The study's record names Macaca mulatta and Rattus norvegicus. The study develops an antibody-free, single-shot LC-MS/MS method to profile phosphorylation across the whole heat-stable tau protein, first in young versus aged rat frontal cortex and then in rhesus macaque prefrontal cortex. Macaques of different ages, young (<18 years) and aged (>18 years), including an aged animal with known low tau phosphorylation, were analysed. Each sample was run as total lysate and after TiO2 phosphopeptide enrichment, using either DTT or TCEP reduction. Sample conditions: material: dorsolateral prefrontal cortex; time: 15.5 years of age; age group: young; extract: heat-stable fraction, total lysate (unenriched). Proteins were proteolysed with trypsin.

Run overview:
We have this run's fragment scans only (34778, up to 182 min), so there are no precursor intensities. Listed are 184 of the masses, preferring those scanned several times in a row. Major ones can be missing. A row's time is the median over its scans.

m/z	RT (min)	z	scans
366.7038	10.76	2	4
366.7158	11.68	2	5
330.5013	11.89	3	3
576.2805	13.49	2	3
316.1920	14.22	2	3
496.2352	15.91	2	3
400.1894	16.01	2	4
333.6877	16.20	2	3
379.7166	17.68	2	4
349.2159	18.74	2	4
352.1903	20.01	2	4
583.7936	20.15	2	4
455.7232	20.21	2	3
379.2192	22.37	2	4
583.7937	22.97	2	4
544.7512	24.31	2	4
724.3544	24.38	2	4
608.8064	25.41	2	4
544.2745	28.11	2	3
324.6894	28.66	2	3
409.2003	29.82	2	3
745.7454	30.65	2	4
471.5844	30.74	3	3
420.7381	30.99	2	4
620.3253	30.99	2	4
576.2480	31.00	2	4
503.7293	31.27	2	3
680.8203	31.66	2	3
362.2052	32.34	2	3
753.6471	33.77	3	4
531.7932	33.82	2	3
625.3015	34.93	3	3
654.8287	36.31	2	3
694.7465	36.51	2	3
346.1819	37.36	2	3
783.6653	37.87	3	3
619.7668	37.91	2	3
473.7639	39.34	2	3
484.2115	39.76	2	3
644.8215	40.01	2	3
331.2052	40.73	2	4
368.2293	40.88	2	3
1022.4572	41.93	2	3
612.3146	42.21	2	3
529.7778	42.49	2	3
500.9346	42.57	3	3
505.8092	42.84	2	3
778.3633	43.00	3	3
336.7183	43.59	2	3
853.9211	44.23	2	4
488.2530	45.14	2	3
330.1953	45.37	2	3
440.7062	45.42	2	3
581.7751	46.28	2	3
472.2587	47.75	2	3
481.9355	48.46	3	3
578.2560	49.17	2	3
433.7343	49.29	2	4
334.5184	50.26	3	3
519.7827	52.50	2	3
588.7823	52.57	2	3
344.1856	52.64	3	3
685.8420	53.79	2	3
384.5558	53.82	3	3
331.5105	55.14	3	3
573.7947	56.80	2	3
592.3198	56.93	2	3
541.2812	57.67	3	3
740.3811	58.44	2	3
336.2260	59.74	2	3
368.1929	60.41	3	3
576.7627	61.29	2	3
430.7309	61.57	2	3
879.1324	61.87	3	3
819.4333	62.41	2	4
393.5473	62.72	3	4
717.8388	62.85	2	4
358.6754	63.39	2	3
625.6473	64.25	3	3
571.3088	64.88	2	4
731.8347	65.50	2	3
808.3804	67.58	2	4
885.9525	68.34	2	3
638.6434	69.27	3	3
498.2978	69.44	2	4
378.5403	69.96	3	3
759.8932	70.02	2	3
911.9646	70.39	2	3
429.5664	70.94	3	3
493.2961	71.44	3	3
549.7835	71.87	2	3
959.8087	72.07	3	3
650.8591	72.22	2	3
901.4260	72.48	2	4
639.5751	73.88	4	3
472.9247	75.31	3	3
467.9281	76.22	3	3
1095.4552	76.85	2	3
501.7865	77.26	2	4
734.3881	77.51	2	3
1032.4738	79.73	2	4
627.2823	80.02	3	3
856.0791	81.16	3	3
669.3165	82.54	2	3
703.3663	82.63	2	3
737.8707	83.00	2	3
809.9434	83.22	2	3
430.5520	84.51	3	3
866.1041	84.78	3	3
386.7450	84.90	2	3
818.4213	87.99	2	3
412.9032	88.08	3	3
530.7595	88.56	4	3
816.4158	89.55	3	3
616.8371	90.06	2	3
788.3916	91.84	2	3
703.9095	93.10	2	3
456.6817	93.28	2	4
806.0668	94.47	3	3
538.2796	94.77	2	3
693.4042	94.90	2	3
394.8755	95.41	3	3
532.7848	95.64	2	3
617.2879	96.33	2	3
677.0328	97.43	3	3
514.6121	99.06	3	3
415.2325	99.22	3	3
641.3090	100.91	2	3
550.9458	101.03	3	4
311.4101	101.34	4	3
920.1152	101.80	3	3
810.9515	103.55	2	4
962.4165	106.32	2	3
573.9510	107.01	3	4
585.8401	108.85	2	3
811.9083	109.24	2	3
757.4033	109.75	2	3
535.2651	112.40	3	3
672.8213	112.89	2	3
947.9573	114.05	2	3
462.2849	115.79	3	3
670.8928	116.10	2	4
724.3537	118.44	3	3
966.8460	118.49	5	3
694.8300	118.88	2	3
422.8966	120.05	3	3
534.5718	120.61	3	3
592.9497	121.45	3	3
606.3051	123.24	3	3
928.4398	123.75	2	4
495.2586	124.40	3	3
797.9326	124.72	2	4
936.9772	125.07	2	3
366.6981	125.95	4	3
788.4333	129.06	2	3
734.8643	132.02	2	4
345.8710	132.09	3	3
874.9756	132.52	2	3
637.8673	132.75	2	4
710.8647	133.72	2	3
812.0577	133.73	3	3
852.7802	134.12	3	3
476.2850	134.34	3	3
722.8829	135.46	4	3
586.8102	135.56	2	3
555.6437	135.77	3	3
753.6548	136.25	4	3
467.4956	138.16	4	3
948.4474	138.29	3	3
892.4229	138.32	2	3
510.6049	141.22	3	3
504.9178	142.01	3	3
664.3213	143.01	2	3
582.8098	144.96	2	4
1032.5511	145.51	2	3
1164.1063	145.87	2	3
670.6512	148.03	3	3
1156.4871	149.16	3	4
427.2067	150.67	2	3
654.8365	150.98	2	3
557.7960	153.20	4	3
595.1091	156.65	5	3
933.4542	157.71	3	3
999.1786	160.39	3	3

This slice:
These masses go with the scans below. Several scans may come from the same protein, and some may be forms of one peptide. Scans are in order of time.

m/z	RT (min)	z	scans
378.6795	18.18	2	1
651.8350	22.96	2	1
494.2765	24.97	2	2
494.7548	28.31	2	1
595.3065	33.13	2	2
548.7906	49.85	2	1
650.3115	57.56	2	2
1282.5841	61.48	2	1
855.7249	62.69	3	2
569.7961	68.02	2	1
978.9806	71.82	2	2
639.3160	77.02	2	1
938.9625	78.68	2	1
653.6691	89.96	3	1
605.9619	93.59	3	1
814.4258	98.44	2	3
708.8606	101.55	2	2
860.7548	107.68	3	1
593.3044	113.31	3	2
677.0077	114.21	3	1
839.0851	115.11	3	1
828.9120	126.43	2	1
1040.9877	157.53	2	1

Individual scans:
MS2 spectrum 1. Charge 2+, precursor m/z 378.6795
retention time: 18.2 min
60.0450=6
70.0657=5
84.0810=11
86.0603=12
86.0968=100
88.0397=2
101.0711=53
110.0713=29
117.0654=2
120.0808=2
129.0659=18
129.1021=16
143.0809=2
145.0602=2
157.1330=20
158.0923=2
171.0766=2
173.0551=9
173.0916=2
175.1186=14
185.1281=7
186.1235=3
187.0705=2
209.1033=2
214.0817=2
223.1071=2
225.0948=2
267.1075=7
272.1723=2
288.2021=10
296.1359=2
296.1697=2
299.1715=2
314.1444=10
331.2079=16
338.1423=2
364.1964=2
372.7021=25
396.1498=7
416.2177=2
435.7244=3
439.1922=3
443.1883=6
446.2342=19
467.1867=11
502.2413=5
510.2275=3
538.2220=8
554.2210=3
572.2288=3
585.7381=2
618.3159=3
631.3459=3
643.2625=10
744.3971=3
Ranked matches:
#1 LAEEHAS | very likely, 95%
Peak annotations:
imm. S	60.0450
imm. L/I	86.0968
y1-H2O	88.0397
imm. H	110.0713
a2	157.1330
b2	185.1281
y3-H2O	296.1359
y3	314.1444
int(EHA)	338.1423
int(EEH)	396.1498
y4	443.1883
int(AEEH)	467.1867
y5-H2O	554.2210
y5	572.2288
y6	643.2625

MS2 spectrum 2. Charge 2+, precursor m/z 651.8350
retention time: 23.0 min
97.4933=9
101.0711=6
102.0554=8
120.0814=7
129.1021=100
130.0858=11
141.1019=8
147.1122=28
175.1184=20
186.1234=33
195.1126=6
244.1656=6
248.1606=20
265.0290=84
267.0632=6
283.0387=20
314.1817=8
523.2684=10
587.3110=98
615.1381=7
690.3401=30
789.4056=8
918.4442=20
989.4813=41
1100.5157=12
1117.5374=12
Ranked matches:
#1 GKQAEVANQETK | near certain, 99%
Peak annotations:
imm. Q	101.0711
imm. E	102.0554
y1-H2O	129.1021
y1-NH3	130.0858
y1	147.1122
b2	186.1234
y2	248.1606
b3	314.1817
y6	690.3401
y7	789.4056
y8	918.4442
y9	989.4813
y10-NH3	1100.5157
y10	1117.5374

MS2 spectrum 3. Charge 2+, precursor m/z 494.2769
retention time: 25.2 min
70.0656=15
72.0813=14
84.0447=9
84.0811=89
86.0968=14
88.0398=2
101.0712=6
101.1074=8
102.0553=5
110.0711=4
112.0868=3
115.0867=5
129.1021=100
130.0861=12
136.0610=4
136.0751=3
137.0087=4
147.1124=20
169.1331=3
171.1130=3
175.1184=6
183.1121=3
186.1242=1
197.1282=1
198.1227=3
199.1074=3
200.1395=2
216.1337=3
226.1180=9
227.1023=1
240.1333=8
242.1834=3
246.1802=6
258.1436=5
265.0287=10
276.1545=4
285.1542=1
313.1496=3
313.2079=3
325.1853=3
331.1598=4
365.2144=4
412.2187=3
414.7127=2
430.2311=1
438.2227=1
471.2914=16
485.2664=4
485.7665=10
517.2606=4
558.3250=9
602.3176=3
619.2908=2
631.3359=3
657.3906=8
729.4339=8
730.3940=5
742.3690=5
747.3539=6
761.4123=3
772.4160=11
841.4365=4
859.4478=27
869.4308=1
Ranked matches:
#1 KSDVSPQVK | near certain, 99%
Peak annotations:
imm. P	70.0656
imm. V	72.0813
imm. Q-NH3	84.0447
imm. K-NH3	84.0811
imm. D	88.0398
imm. Q	101.0712
a1	101.1074
y1-H2O	129.1021
y1-NH3	130.0861
y1	147.1124
b2-H2O	198.1227
b2-NH3	199.1074
b2	216.1337
y2	246.1802
b3-H2O	313.1496
int(PQV)	325.1853
b3	331.1598
b4-H2O	412.2187
b4	430.2311
y4	471.2914
parent-H2O²⁺	485.2664
parent-NH3²⁺	485.7665
b5	517.2606
y5	558.3250
y6	657.3906
b7	742.3690
y7	772.4160
b8	841.4365
y8	859.4478

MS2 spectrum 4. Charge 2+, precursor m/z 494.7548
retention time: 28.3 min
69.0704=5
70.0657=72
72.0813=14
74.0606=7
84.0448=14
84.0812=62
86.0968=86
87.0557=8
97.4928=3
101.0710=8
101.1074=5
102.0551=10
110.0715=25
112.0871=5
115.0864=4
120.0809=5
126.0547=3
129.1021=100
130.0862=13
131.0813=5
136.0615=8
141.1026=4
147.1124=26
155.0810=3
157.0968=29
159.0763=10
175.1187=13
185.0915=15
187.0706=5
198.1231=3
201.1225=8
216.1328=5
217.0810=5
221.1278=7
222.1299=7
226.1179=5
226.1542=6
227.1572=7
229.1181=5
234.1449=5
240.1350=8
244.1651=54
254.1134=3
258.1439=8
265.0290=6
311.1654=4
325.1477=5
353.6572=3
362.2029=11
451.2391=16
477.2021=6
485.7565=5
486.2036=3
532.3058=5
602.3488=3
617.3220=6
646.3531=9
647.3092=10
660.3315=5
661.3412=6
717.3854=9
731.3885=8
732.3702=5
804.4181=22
Ranked matches:
#1 SPSANGLSQK | near certain, 99%
Peak annotations:
imm. P	70.0657
imm. Q-NH3	84.0448
imm. K-NH3	84.0812
imm. L/I	86.0968
imm. N	87.0557
imm. Q	101.0710
imm. K	101.1074
y1-H2O	129.1021
y1-NH3	130.0862
y1	147.1124
a2	157.0968
b2	185.0915
b3-H2O	254.1134
y2-NH3	258.1439
b4-H2O	325.1477
y3	362.2029
y9²⁺	451.2391
y5	532.3058
y6	646.3531
y7	717.3854
y8	804.4181

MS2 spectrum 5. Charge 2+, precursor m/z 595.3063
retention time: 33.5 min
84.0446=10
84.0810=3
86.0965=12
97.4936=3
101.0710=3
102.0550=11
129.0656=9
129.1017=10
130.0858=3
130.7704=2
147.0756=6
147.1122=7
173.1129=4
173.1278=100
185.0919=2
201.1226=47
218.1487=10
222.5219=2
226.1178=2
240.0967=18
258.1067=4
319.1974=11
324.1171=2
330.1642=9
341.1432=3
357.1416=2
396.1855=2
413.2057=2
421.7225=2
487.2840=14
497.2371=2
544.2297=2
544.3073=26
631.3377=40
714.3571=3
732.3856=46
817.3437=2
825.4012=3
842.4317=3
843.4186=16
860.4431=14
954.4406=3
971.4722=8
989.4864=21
Ranked matches: unassigned

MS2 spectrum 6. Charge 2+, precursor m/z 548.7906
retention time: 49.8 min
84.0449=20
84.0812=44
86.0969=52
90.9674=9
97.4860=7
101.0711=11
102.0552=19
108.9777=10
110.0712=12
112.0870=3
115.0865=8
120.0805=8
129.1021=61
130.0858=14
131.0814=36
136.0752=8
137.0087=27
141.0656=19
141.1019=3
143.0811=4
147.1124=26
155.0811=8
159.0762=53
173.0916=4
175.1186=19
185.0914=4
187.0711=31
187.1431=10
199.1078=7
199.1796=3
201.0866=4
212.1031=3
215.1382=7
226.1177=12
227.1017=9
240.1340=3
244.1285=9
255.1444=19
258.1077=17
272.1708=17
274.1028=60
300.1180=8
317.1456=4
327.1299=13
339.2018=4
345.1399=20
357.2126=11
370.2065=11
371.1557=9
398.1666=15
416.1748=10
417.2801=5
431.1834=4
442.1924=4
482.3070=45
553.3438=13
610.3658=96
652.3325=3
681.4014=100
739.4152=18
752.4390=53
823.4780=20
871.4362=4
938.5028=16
Ranked matches:
#1 SADAAAGAPLPR | near certain, 99%
Peak annotations:
imm. L/I	86.0969
imm. R-NH3	112.0870
int(AA-CO)	115.0865
a2	131.0814
b2-H2O	141.0656
int(AA)	143.0811
b2	159.0762
y1	175.1186
int(AD)	187.0711
int(GAP)	226.1177
y2-NH3	255.1444
int(ADA)	258.1077
y2	272.1708
b3	274.1028
a4	317.1456
b4-H2O	327.1299
int(GAPL)	339.2018
b4	345.1399
b5-H2O	398.1666
b5	416.1748
y4	482.3070
y5	553.3438
y6	610.3658
y7	681.4014
y8	752.4390
y9	823.4780
y10	938.5028

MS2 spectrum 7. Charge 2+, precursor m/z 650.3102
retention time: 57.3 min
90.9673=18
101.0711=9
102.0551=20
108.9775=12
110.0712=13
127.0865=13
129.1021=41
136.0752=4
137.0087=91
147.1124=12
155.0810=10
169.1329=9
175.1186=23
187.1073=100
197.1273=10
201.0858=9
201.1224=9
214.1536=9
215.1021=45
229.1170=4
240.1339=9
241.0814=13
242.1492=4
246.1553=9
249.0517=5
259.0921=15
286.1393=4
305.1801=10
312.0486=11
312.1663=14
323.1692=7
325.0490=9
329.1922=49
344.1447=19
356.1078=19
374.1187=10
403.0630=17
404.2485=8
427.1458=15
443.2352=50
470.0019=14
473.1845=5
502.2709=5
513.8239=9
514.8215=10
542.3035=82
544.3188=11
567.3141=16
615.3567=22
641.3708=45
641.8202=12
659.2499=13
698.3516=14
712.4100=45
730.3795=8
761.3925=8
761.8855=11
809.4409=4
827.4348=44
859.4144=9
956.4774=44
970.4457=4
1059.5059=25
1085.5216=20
Ranked matches:
#1 DVEEDAVVNPGR | near certain, 99%
Peak annotations:
imm. E	102.0551
int(PG-CO)	127.0865
int(PG)	155.0810
y1	175.1186
a2	187.1073
int(VE-CO)	201.1224
b2	215.1021
int(VE)	229.1170
int(EE-H2O)	241.0814
int(EE)	259.0921
int(DAV)	286.1393
y3-NH3	312.1663
y3	329.1922
b3	344.1447
int(EED-H2O)	356.1078
int(EED)	374.1187
y4	443.2352
b4	473.1845
y5	542.3035
y6	641.3708
b6	659.2499
y7	712.4100
y8	827.4348
y9	956.4774
y10	1085.5216
Probable co-eluting peptide: QLAEEDLAQQR, 2+, precursor 650.83. Ions: b2 242.1492, y4 502.2709, y5 615.3567, y6 730.3795, y9 1059.5059

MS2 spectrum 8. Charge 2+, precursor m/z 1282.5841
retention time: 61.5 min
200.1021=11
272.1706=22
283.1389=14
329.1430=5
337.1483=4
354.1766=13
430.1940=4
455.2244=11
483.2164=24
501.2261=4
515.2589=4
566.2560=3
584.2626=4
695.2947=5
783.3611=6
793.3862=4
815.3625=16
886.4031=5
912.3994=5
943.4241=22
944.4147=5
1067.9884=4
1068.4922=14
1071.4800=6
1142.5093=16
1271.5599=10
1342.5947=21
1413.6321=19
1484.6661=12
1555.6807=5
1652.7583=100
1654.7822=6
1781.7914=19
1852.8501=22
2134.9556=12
Ranked matches:
#1 AQETPGQAEPAAAAEAQGAGNENEPR | near certain, 99%
Peak annotations:
b2	200.1021
y2	272.1706
int(PGQ)	283.1389
b3	329.1430
int(PGQA)	354.1766
b4	430.1940
int(PGQAE)	483.2164
y4	515.2589
b6-H2O	566.2560
b6	584.2626
b7-NH3	695.2947
b8	783.3611
y7	815.3625
y8	886.4031
b9	912.3994
y9	943.4241
y22²⁺	1067.9884
y10	1071.4800
y11	1142.5093
y12	1271.5599
y13	1342.5947
y14	1413.6321
y15	1484.6661
y16	1555.6807
y17	1652.7583
y18	1781.7914
y19	1852.8501
y22	2134.9556

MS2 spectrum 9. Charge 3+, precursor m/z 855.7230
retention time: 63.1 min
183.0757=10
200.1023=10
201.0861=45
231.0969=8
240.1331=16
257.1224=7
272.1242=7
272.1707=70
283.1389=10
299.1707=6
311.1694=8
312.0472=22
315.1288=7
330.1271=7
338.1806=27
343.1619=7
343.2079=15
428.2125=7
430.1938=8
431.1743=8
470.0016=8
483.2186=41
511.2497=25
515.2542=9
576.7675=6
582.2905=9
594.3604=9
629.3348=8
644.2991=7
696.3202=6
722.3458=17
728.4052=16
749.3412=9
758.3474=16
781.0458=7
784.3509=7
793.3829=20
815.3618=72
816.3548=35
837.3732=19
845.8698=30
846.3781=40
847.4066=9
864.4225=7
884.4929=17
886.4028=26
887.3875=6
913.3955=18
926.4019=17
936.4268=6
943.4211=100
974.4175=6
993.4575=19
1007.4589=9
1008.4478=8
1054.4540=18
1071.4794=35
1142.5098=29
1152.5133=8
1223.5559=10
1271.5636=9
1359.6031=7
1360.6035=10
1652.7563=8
Compared with scan 8, this peptide measures about 0.99 Da heavier. Recurring here: scan 8's y4, y7, y8, y9, y10, y11, y12 and y17. Moved by the same mass: that scan's b3 to 330.1271, b8 to 784.3509, b9 to 913.3955.
Ranked matches:
#1 AQ[Deamidated]ETPGQAEPAAAAEAQGAGNENEPR | very likely, 85%
#2 AQETPGQ[Deamidated]AEPAAAAEAQGAGNENEPR | long shot, 5%
Too few site-determining ions to place the modification firmly.
Peak annotations, taking the likeliest candidate:
b2-H2O	183.0757
int(QA)	200.1023
b2	201.0861
int(ET)	231.0969
int(PAA)	240.1331
int(GQA)	257.1224
int(AAE)	272.1242
y2	272.1707
int(PGQ)	283.1389
int(PAAA)	311.1694
b3	330.1271
int(AAAE)	343.1619
b4	431.1743
int(PGQAE)	483.2186
int(PAAAAE)	511.2497
y4	515.2542
y5	644.2991
y6	758.3474
b8	784.3509
y7	815.3618
y8	886.4028
b9	913.3955
y9-NH3	926.4019
y9	943.4211
y10-NH3	1054.4540
y10	1071.4794
y11	1142.5098
b12	1152.5133
b13	1223.5559
y12	1271.5636
y17	1652.7563

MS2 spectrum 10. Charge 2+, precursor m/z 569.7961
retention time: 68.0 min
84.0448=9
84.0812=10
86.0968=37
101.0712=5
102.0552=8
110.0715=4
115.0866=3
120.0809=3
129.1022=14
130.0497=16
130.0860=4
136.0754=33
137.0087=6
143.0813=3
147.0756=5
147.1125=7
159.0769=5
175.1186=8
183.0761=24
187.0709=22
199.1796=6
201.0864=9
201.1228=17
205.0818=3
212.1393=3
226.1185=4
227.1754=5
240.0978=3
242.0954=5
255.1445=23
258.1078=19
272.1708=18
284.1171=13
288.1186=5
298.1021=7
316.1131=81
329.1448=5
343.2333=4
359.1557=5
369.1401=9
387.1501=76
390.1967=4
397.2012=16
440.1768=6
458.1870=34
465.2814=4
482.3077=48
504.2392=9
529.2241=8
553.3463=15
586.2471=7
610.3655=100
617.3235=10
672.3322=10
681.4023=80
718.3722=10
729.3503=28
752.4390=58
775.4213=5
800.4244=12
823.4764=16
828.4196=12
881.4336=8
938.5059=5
Compared with scan 6, this peptide measures about 42.01 Da heavier. Shared peaks include scan 6's y2, y4, y5, y6, y7, y8, y9 and y10. Shifted by that mass: scan 6's b2 to 201.0864, b3 to 316.1131, b4 to 387.1501, b5 to 458.1870.
Ranked matches:
#1 [Acetyl]-SADAAAGAPLPR | near certain, 99%
Peak annotations:
imm. L/I	86.0968
a1	102.0552
int(AA-CO)	115.0866
b1	130.0497
int(AA)	143.0813
int(AD-CO)	159.0769
y1	175.1186
b2-H2O	183.0761
int(AD)	187.0709
b2	201.0864
int(GAP)	226.1185
y2-NH3	255.1445
int(ADA)	258.1078
y2	272.1708
a3	288.1186
b3-H2O	298.1021
b3	316.1131
int(ADAA)	329.1448
a4	359.1557
b4-H2O	369.1401
b4	387.1501
b5-H2O	440.1768
b5	458.1870
y4-NH3	465.2814
y4	482.3077
b6	529.2241
y5	553.3463
b7	586.2471
y6	610.3655
y7	681.4023
y8	752.4390
y9	823.4764
y10	938.5059
Probable co-eluting peptide: LRTEGDGVYTLNNEK, 3+, precursor 570.29. Ions: y1 147.1125, y3 390.1967, y4 504.2392, y5 617.3235, b6 672.3322, y6 718.3722, b7 729.3503, b8 828.4196, y7 881.4336

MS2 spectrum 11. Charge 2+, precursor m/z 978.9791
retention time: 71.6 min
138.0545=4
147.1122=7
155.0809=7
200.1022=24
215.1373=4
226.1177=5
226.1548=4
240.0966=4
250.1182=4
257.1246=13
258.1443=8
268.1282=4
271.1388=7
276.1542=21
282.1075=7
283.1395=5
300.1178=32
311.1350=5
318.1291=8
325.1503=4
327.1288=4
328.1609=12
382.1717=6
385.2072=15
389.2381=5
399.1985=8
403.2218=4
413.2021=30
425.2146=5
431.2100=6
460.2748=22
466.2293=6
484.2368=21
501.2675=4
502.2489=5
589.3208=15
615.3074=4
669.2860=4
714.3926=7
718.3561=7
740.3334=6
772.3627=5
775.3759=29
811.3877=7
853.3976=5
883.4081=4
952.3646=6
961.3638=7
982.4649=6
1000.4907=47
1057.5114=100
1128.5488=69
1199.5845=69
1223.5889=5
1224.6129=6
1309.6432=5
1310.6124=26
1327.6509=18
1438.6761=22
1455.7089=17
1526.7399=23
Ranked matches:
#1 ESTLAQQAAGPQGEEALEK | near certain, 99%
Peak annotations:
y1	147.1122
int(GP)	155.0809
int(AQ)	200.1022
int(TL)	215.1373
int(PQ)	226.1177
int(QQ)	257.1246
y2-H2O	258.1443
int(QAA)	271.1388
y2	276.1542
int(GPQ)	283.1395
b3-H2O	300.1178
b3	318.1291
int(AQQ)	328.1609
y3	389.2381
int(AQQA)	399.1985
b4-H2O	413.2021
b4	431.2100
y4	460.2748
b5-H2O	484.2368
b5	502.2489
y5	589.3208
y6	718.3561
y7	775.3759
b8-H2O	811.3877
b9-NH3	883.4081
y9	1000.4907
y10	1057.5114
y11	1128.5488
y12	1199.5845
y13-H2O	1309.6432
y13-NH3	1310.6124
y13	1327.6509
y14-NH3	1438.6761
y14	1455.7089
y15	1526.7399

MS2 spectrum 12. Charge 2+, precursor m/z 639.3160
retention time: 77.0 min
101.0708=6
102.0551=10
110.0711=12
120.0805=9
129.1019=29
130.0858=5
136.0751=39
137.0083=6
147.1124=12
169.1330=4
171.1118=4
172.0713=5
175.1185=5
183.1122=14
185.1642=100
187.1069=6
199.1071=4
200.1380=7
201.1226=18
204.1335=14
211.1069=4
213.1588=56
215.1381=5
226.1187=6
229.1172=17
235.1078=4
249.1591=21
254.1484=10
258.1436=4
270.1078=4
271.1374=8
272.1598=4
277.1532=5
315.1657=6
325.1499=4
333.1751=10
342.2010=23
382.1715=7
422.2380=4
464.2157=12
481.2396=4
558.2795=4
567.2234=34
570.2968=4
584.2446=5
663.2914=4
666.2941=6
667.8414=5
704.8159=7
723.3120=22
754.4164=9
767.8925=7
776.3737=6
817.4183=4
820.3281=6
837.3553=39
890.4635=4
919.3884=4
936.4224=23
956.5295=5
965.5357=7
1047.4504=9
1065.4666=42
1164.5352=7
Ranked matches:
#1 IVEVNGVCMEGK | near certain, 99%
Peak annotations:
imm. E	102.0551
y1-H2O	129.1019
y1-NH3	130.0858
y1	147.1124
int(NG)	172.0713
a2	185.1642
y2-NH3	187.1069
int(VE-CO)	201.1226
y2	204.1335
int(VE-H2O)	211.1069
b2	213.1588
int(VE)	229.1172
int(VNG)	271.1374
y3-H2O	315.1657
y3	333.1751
b3	342.2010
y4	464.2157
y5	567.2234
y6	666.2941
y7	723.3120
y8-NH3	820.3281
y8	837.3553
y9	936.4224
y10-H2O	1047.4504
y10	1065.4666
y11	1164.5352

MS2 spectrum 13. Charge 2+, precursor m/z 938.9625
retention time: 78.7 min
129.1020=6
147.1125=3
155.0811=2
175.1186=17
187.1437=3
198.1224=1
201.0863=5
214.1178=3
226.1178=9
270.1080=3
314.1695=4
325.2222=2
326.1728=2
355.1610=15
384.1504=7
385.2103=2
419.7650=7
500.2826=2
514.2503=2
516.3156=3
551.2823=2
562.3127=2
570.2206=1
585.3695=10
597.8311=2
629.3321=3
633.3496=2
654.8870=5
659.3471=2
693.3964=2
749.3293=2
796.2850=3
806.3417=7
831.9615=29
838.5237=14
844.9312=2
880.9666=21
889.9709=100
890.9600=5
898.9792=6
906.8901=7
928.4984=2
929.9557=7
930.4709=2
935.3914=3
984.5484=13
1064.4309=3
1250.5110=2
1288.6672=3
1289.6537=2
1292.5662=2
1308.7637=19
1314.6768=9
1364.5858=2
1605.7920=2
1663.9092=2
Ranked matches:
#1 EALAEAASES[Phospho]PRPTLVR | very likely, 85%
#2 EALAEAAS[Phospho]ESPRPTLVR | long shot, 15%
Too few site-determining ions to place the modification firmly.
Peak annotations, taking the likeliest candidate:
y1	175.1186
b2	201.0863
b3	314.1695
b4	385.2103
b5	514.2503
y10-H3PO4²⁺	562.3127
y5	585.3695
y11-H3PO4²⁺	597.8311
y12-H3PO4²⁺	633.3496
y7	838.5237
parent-H3PO4²⁺	889.9709
parent-H2O²⁺	929.9557

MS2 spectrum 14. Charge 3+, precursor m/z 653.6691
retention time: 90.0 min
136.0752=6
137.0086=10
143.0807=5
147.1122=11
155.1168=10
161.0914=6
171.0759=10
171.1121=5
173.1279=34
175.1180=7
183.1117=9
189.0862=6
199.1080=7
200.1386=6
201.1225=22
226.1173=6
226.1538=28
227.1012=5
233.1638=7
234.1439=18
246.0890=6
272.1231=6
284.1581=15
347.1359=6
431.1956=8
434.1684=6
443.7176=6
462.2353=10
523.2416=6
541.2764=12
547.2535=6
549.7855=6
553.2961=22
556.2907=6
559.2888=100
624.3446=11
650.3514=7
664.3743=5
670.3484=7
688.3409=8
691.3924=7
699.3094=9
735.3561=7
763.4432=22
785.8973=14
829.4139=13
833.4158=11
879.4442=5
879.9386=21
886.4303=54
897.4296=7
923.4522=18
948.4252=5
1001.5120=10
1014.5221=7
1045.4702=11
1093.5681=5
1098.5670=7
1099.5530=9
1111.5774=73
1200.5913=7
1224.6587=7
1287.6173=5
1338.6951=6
Ranked matches:
#1 LSTSTMNLPKPTEPPMSK | near certain, 99%
Peak annotations:
y1	147.1122
int(ST-CO)	161.0914
int(ST-H2O)	171.0759
int(PT-CO)	171.1121
a2	173.1279
b2-H2O	183.1117
int(ST)	189.0862
int(PT)	199.1080
b2	201.1225
int(PK)	226.1538
int(EP)	227.1012
y2	234.1439
int(MN)	246.0890
b3-H2O	284.1581
int(TMN)	347.1359
int(STMN)	434.1684
y8²⁺	443.7176
y4	462.2353
y5-H2O	541.2764
int(PKPTE)	553.2961
y10²⁺	556.2907
y5	559.2888
int(PKPTEP)	650.3514
y14²⁺	785.8973
y15²⁺	829.4139
y16²⁺	879.9386
y8	886.4303
y17²⁺	923.4522
y9	1014.5221
y10-H2O	1093.5681
y10	1111.5774
y11	1224.6587
y12	1338.6951

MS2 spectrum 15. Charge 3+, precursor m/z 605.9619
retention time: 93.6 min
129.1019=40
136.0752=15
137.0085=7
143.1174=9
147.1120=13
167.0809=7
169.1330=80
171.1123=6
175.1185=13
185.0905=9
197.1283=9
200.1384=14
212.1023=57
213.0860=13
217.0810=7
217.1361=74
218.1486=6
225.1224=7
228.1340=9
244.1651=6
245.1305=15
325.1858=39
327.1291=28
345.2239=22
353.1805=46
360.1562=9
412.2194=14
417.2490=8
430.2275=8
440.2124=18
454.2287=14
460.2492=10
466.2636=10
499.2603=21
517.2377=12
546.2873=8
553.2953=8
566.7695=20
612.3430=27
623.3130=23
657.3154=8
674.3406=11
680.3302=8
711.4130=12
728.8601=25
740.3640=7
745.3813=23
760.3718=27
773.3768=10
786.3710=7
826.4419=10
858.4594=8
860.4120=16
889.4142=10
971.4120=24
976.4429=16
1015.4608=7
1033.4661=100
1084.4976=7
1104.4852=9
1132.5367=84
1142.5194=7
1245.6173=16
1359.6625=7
Ranked matches:
#1 IMDPNIVGSEHYDVAR | near certain, 99%
Peak annotations:
imm. Y	136.0752
int(VA-CO)	143.1174
int(VA)	171.1123
y1	175.1185
int(DP-CO)	185.0905
int(NI-CO)	200.1384
int(PN)	212.1023
int(DP)	213.0860
int(SE)	217.0810
a2	217.1361
int(NI)	228.1340
b2	245.1305
int(PNI)	325.1858
int(DPN)	327.1291
y3	345.2239
b3	360.1562
int(DPNI)	440.2124
y4	460.2492
y9²⁺	517.2377
y10²⁺	566.7695
y5	623.3130
y12²⁺	680.3302
y13²⁺	728.8601
y6	760.3718
y14²⁺	786.3710
y7	889.4142
y8	976.4429
y9-H2O	1015.4608
y9	1033.4661
y10	1132.5367
y11	1245.6173
y12	1359.6625

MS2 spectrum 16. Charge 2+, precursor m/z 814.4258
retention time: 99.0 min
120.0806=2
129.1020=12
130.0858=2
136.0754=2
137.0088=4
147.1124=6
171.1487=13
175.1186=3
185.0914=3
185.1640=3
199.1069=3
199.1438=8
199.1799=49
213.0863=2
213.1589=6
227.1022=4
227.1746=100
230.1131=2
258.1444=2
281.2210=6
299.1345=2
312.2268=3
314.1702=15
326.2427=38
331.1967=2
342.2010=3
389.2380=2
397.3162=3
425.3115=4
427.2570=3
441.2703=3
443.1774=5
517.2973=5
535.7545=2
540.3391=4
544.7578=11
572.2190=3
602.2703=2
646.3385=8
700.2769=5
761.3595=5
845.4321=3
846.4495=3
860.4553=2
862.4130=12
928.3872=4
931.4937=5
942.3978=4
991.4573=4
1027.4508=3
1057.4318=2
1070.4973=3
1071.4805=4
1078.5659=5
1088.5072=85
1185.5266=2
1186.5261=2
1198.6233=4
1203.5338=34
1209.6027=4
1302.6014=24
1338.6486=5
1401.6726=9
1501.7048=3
Ranked matches:
#1 LLVVDPETDEQLQ[Deamidated]K | very likely, 95%
Peak annotations:
y1-H2O	129.1020
y1-NH3	130.0858
y1	147.1124
int(VV-CO)	171.1487
int(DP-CO)	185.0914
int(LV-CO)	185.1640
int(PE-CO)	199.1069
int(VV)	199.1438
a2	199.1799
int(DP)	213.0863
int(LV)	213.1589
int(PE)	227.1022
b2	227.1746
y2-H2O	258.1444
int(LVV)	312.2268
int(VVD)	314.1702
b3	326.2427
y3	389.2380
a4	397.3162
b4	425.3115
int(LVVD)	427.2570
int(DPET)	443.1774
y4	517.2973
y9-H2O²⁺	535.7545
b5	540.3391
y9²⁺	544.7578
int(PETDE)	572.2190
y10²⁺	602.2703
y5	646.3385
int(PETDEQ)	700.2769
y6	761.3595
y7	862.4130
y8	991.4573
y9-H2O	1070.4973
y9-NH3	1071.4805
y9	1088.5072
y10-H2O	1185.5266
y10-H2O isotope	1186.5261
y10	1203.5338
y11	1302.6014
y12	1401.6726

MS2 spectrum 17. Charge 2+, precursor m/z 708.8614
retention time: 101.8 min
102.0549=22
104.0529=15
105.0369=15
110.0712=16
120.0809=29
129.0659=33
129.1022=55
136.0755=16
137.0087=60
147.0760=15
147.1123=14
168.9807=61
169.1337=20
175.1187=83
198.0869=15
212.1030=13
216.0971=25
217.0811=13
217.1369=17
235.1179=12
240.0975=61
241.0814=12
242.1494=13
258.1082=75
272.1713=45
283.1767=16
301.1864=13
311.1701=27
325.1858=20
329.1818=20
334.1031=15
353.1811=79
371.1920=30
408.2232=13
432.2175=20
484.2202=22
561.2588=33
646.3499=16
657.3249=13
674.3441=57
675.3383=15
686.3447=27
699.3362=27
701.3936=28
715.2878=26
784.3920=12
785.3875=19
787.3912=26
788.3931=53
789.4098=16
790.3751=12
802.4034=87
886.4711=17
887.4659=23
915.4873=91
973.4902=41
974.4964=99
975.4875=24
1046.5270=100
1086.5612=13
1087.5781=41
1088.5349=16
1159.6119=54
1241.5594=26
Ranked matches:
#1 EQIMLQIEQER | near certain, 99%
Peak annotations:
a1	102.0549
imm. M	104.0529
y1	175.1187
b2-H2O	240.0975
b2-NH3	241.0814
int(QI)	242.1494
b2	258.1082
b3-H2O	353.1811
b3	371.1920
y3	432.2175
b4-H2O	484.2202
y4	561.2588
y5-NH3	657.3249
y5	674.3441
y6-H2O	784.3920
y6	802.4034
y7	915.4873
y8	1046.5270
y9	1159.6119
Probable co-eluting peptide: GGTLLSVTGEVEPR, 2+, precursor 707.88. Ions: b3 216.0971, y2 272.1713, b4 329.1818, y6 686.3447, y7 787.3912, y9 973.4902

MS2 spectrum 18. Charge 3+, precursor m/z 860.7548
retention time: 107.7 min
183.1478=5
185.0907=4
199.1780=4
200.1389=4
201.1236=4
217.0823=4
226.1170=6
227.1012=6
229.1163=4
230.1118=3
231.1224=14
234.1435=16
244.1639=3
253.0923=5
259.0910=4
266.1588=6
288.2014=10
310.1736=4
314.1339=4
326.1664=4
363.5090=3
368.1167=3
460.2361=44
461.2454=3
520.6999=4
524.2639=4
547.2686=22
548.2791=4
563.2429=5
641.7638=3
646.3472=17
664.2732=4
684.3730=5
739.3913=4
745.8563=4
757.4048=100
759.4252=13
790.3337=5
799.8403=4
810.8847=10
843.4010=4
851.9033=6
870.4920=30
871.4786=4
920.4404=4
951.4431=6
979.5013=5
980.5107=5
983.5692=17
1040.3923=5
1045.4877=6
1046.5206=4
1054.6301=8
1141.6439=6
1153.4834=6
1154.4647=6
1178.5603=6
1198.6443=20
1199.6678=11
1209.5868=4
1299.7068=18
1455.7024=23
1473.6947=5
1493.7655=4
Ranked matches:
#1 HN[Deamidated]DGKEENDIQTGSALLPLSPESK | very likely, 95%
Peak annotations:
int(SP)	185.0907
int(LS)	201.1236
int(ES)	217.0823
int(PE)	227.1012
int(DI)	229.1163
int(QT)	230.1118
y2	234.1435
b2	253.0923
int(EE)	259.0910
int(SPE)	314.1339
b3	368.1167
y4	460.2361
b9²⁺	520.6999
y5	547.2686
b6-H2O	664.2732
y7-H2O	739.3913
y7	757.4048
b15-H2O²⁺	790.3337
y8	870.4920
y9	983.5692
b9	1040.3923
y10	1054.6301
y11	1141.6439
b10	1153.4834
y12	1198.6443
y13	1299.7068

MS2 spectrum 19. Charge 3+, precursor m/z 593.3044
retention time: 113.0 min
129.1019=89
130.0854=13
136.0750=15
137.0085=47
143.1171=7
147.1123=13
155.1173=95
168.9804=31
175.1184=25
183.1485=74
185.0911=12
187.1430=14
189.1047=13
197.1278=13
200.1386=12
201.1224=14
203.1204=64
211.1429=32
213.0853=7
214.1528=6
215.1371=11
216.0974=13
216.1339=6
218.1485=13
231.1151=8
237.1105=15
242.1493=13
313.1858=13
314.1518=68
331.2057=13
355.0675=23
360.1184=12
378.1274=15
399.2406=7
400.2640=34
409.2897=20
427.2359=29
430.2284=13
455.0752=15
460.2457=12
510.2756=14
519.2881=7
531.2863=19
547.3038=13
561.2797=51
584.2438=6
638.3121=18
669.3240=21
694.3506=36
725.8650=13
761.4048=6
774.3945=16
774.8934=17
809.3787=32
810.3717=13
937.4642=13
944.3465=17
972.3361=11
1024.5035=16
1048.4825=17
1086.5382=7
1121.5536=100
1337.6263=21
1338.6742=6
Ranked matches:
#1 VMPICLPSKDYAEVGR | near certain, 99%
Peak annotations:
imm. Y	136.0750
y1	175.1184
a2	203.1204
b2	231.1151
int(PSK)	313.1858
int(PIC)	314.1518
y3	331.2057
int(PICL)	427.2359
y4	460.2457
y5	531.2863
y10²⁺	561.2797
y12²⁺	669.3240
y6	694.3506
y13²⁺	725.8650
y14²⁺	774.3945
y14²⁺ isotope	774.8934
y7	809.3787
y8	937.4642
y9	1024.5035
y10	1121.5536
y12	1337.6263

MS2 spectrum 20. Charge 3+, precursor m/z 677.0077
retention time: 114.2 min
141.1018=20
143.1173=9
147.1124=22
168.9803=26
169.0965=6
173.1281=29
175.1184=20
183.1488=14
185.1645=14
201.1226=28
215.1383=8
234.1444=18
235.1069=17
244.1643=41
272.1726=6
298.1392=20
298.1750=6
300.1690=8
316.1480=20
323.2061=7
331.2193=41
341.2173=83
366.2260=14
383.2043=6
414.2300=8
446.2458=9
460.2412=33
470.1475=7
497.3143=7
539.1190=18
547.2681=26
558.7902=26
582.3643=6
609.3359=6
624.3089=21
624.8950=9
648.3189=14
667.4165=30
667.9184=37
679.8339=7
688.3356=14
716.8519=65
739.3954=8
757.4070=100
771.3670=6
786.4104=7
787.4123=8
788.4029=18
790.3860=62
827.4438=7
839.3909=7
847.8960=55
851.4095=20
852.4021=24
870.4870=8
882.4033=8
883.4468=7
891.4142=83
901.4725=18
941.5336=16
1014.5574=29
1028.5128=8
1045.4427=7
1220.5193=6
Ranked matches:
#1 EENDIQTGSALLPLSPESK as its M+1 isotope | very likely, 90%
Peak annotations:
y1	147.1124
y2	234.1444
y4	460.2412
b4-H2O	470.1475
y5	547.2681
y7-H2O	739.3954
y7	757.4070
y8	870.4870
b10	1045.4427

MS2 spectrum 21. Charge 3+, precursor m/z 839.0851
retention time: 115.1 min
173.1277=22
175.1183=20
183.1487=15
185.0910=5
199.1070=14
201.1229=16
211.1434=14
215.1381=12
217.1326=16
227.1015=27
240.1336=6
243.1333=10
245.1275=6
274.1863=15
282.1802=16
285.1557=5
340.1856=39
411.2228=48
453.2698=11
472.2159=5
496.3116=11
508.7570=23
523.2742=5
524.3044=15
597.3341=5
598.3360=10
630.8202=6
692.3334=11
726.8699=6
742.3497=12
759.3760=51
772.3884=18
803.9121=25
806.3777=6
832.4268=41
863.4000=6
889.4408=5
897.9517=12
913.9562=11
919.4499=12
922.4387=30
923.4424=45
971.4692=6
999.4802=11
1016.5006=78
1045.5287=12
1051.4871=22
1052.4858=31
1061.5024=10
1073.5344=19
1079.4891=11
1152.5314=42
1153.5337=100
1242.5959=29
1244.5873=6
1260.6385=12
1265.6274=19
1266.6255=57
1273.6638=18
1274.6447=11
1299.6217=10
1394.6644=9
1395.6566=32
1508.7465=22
Ranked matches:
#1 VTPSQEHLNGPLPEPFTNGEIQ[Ammonia-loss]K | long shot, 20%
#2 VTPSQEHLNGPLPEPFTN[Ammonia-loss]GEIQK | long shot, 15%
Too few site-determining ions to place the modification firmly.
Peak annotations, taking the likeliest candidate:
a2	173.1277
b2	201.1229
y2-H2O	240.1336
y9²⁺	508.7570
y13²⁺	726.8699
y7	772.3884
b17-H2O²⁺	913.9562
y8	919.4499
b18-NH3²⁺	971.4692
y9-NH3	999.4802
y9	1016.5006
y11	1242.5959

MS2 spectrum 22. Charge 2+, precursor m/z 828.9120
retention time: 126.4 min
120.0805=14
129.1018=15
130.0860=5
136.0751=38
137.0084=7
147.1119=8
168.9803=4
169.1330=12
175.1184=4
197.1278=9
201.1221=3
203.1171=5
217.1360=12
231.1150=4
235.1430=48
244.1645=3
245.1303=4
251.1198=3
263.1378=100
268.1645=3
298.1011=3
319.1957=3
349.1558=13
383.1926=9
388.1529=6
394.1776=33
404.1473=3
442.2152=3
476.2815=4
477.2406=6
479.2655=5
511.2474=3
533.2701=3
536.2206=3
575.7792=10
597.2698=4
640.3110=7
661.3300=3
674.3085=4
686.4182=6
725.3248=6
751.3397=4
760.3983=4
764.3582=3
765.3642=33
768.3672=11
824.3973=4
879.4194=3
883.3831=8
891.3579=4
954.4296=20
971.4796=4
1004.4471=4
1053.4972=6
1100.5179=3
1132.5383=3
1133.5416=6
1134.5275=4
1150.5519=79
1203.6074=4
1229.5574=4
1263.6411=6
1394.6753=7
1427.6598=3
Ranked matches:
#1 YVMLPVADQYNCIK | near certain, 99%
Peak annotations:
y1-H2O	129.1018
y1-NH3	130.0860
imm. Y	136.0751
y1	147.1119
int(PV-CO)	169.1330
int(PV)	197.1278
int(VM)	231.1150
a2	235.1430
b2-H2O	245.1303
b2	263.1378
int(PVA)	268.1645
int(PVAD)	383.1926
b3	394.1776
int(PVADQ)	511.2474
y10²⁺	575.7792
y5	640.3110
int(PVADQY)	674.3085
y6-NH3	751.3397
y6	768.3672
y8	954.4296
y9	1053.4972
y10-H2O	1132.5383
y10	1150.5519
y11	1263.6411
y12	1394.6753

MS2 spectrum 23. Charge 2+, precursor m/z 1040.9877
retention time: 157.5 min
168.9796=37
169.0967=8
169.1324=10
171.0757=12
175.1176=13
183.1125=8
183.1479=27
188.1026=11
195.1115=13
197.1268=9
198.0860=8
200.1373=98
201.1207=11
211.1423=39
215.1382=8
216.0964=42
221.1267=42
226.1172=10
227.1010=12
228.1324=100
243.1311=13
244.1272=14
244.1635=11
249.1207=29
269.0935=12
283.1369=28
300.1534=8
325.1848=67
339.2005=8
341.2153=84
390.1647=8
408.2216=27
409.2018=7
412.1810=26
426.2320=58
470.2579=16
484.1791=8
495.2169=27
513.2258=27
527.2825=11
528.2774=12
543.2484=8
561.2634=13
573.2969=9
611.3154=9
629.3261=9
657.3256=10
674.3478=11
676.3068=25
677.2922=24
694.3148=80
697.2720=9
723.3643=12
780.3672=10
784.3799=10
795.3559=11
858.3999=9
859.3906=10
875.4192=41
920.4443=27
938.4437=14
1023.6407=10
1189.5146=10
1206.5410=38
Ranked matches:
#1 NLIEGFNSPGQETPLNTFC | near certain, 99%
Peak annotations:
int(PL-CO)	183.1479
int(NT-CO)	188.1026
int(NT-H2O)	198.0860
a2	200.1373
int(PL)	211.1423
int(IE-CO)	215.1382
int(NT)	216.0964
int(TF-CO)	221.1267
b2	228.1324
int(IE)	243.1311
int(TF)	249.1207
y2	269.0935
int(PGQ)	283.1369
int(IEG)	300.1534
int(PLN)	325.1848
b3	341.2153
int(PGQE)	412.1810
int(TPLN)	426.2320
b4	470.2579
y4	484.1791
int(PGQET)	513.2258
b5	527.2825
int(PLNTF)	573.2969
b6-NH3	657.3256
b6	674.3478
y6-H2O	676.3068
y6-NH3	677.2922
y6	694.3148
y7	795.3559
b8-NH3	858.3999
b8	875.4192
y11-NH3	1189.5146
y11	1206.5410

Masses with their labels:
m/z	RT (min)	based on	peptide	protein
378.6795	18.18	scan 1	LAEEHAS	ATP5F1B
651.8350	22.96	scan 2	GKQAEVANQETK	HMGN1
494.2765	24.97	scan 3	KSDVSPQVK	MAP7D2
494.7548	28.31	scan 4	SPSANGLSQK	PTPRZ1
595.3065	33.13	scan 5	unassigned	-
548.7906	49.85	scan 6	SADAAAGAPLPR	NHERF1
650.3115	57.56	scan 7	DVEEDAVVNPGR	PTPRZ1
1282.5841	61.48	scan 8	AQETPGQAEPAAAAEAQGAGNENEPR	NHERF1
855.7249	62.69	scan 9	AQ[Deamidated]ETPGQAEPAAAAEAQGAGNENEPR (site uncertain)	NHERF1
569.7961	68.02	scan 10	[Acetyl]-SADAAAGAPLPR	NHERF1
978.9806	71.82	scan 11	ESTLAQQAAGPQGEEALEK	MAP7D2
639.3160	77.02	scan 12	IVEVNGVCMEGK	a variant or close relative of NHERF1
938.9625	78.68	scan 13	EALAEAASES[Phospho]PRPTLVR (site uncertain)	NHERF1
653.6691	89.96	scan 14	LSTSTMNLPKPTEPPMSK	MAP7D2
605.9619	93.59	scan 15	IMDPNIVGSEHYDVAR	ATP5F1B
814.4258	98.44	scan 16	LLVVDPETDEQLQ[Deamidated]K	NHERF1
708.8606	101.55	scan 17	EQIMLQIEQER	MAP7D2
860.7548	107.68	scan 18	HN[Deamidated]DGKEENDIQTGSALLPLSPESK	PTPRZ1
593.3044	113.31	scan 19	VMPICLPSKDYAEVGR	Peptidase S1 domain-containing protein (G7NQN4)
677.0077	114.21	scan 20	EENDIQTGSALLPLSPESK as its M+1 isotope	PTPRZ1
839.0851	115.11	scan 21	VTPSQEHLNGPLPEPFTNGEIQ[Ammonia-loss]K (only a guess)	NHERF1, if the peptide is right
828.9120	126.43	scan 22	YVMLPVADQYNCIK	Peptidase S1 domain-containing protein (G7NQN4)
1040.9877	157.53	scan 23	NLIEGFNSPGQETPLNTFC	MAP7D2

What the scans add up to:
- Scans 1 and 15: 2 peptides of ATP synthase subunit beta (ATP5F1B, F6SIE0). These scans cover residues 407-422 and 523-529 of its 529 residues.
- Scans 3, 11, 14, 17 and 23: 5 peptides of MAP7 domain containing 2 (MAP7D2, A0A1D5Q3T0). These scans cover residues 198-215, 368-386, 555-565, 581-589 and 742-760 of its 760 residues.
- Scans 4, 7, 18 and 20: 4 peptides of Receptor-type tyrosine-protein phosphatase zeta (PTPRZ1, F7DJJ9). These scans cover residues 436-447 and 1509-1542 of its 2319 residues.
- Scans 6, 8, 9, 10, 12, 13 and 16: 5 peptides of Na(+)/H(+) exchange regulatory cofactor NHE-RF1 (NHERF1, F6TPX1) or of its close relatives. Scan 21 may belong here too.
- Scans 19 and 22: 2 peptides of Peptidase S1 domain-containing protein (EGK_12957, G7NQN4). These scans cover residues 243-258 and 279-292 of its 387 residues.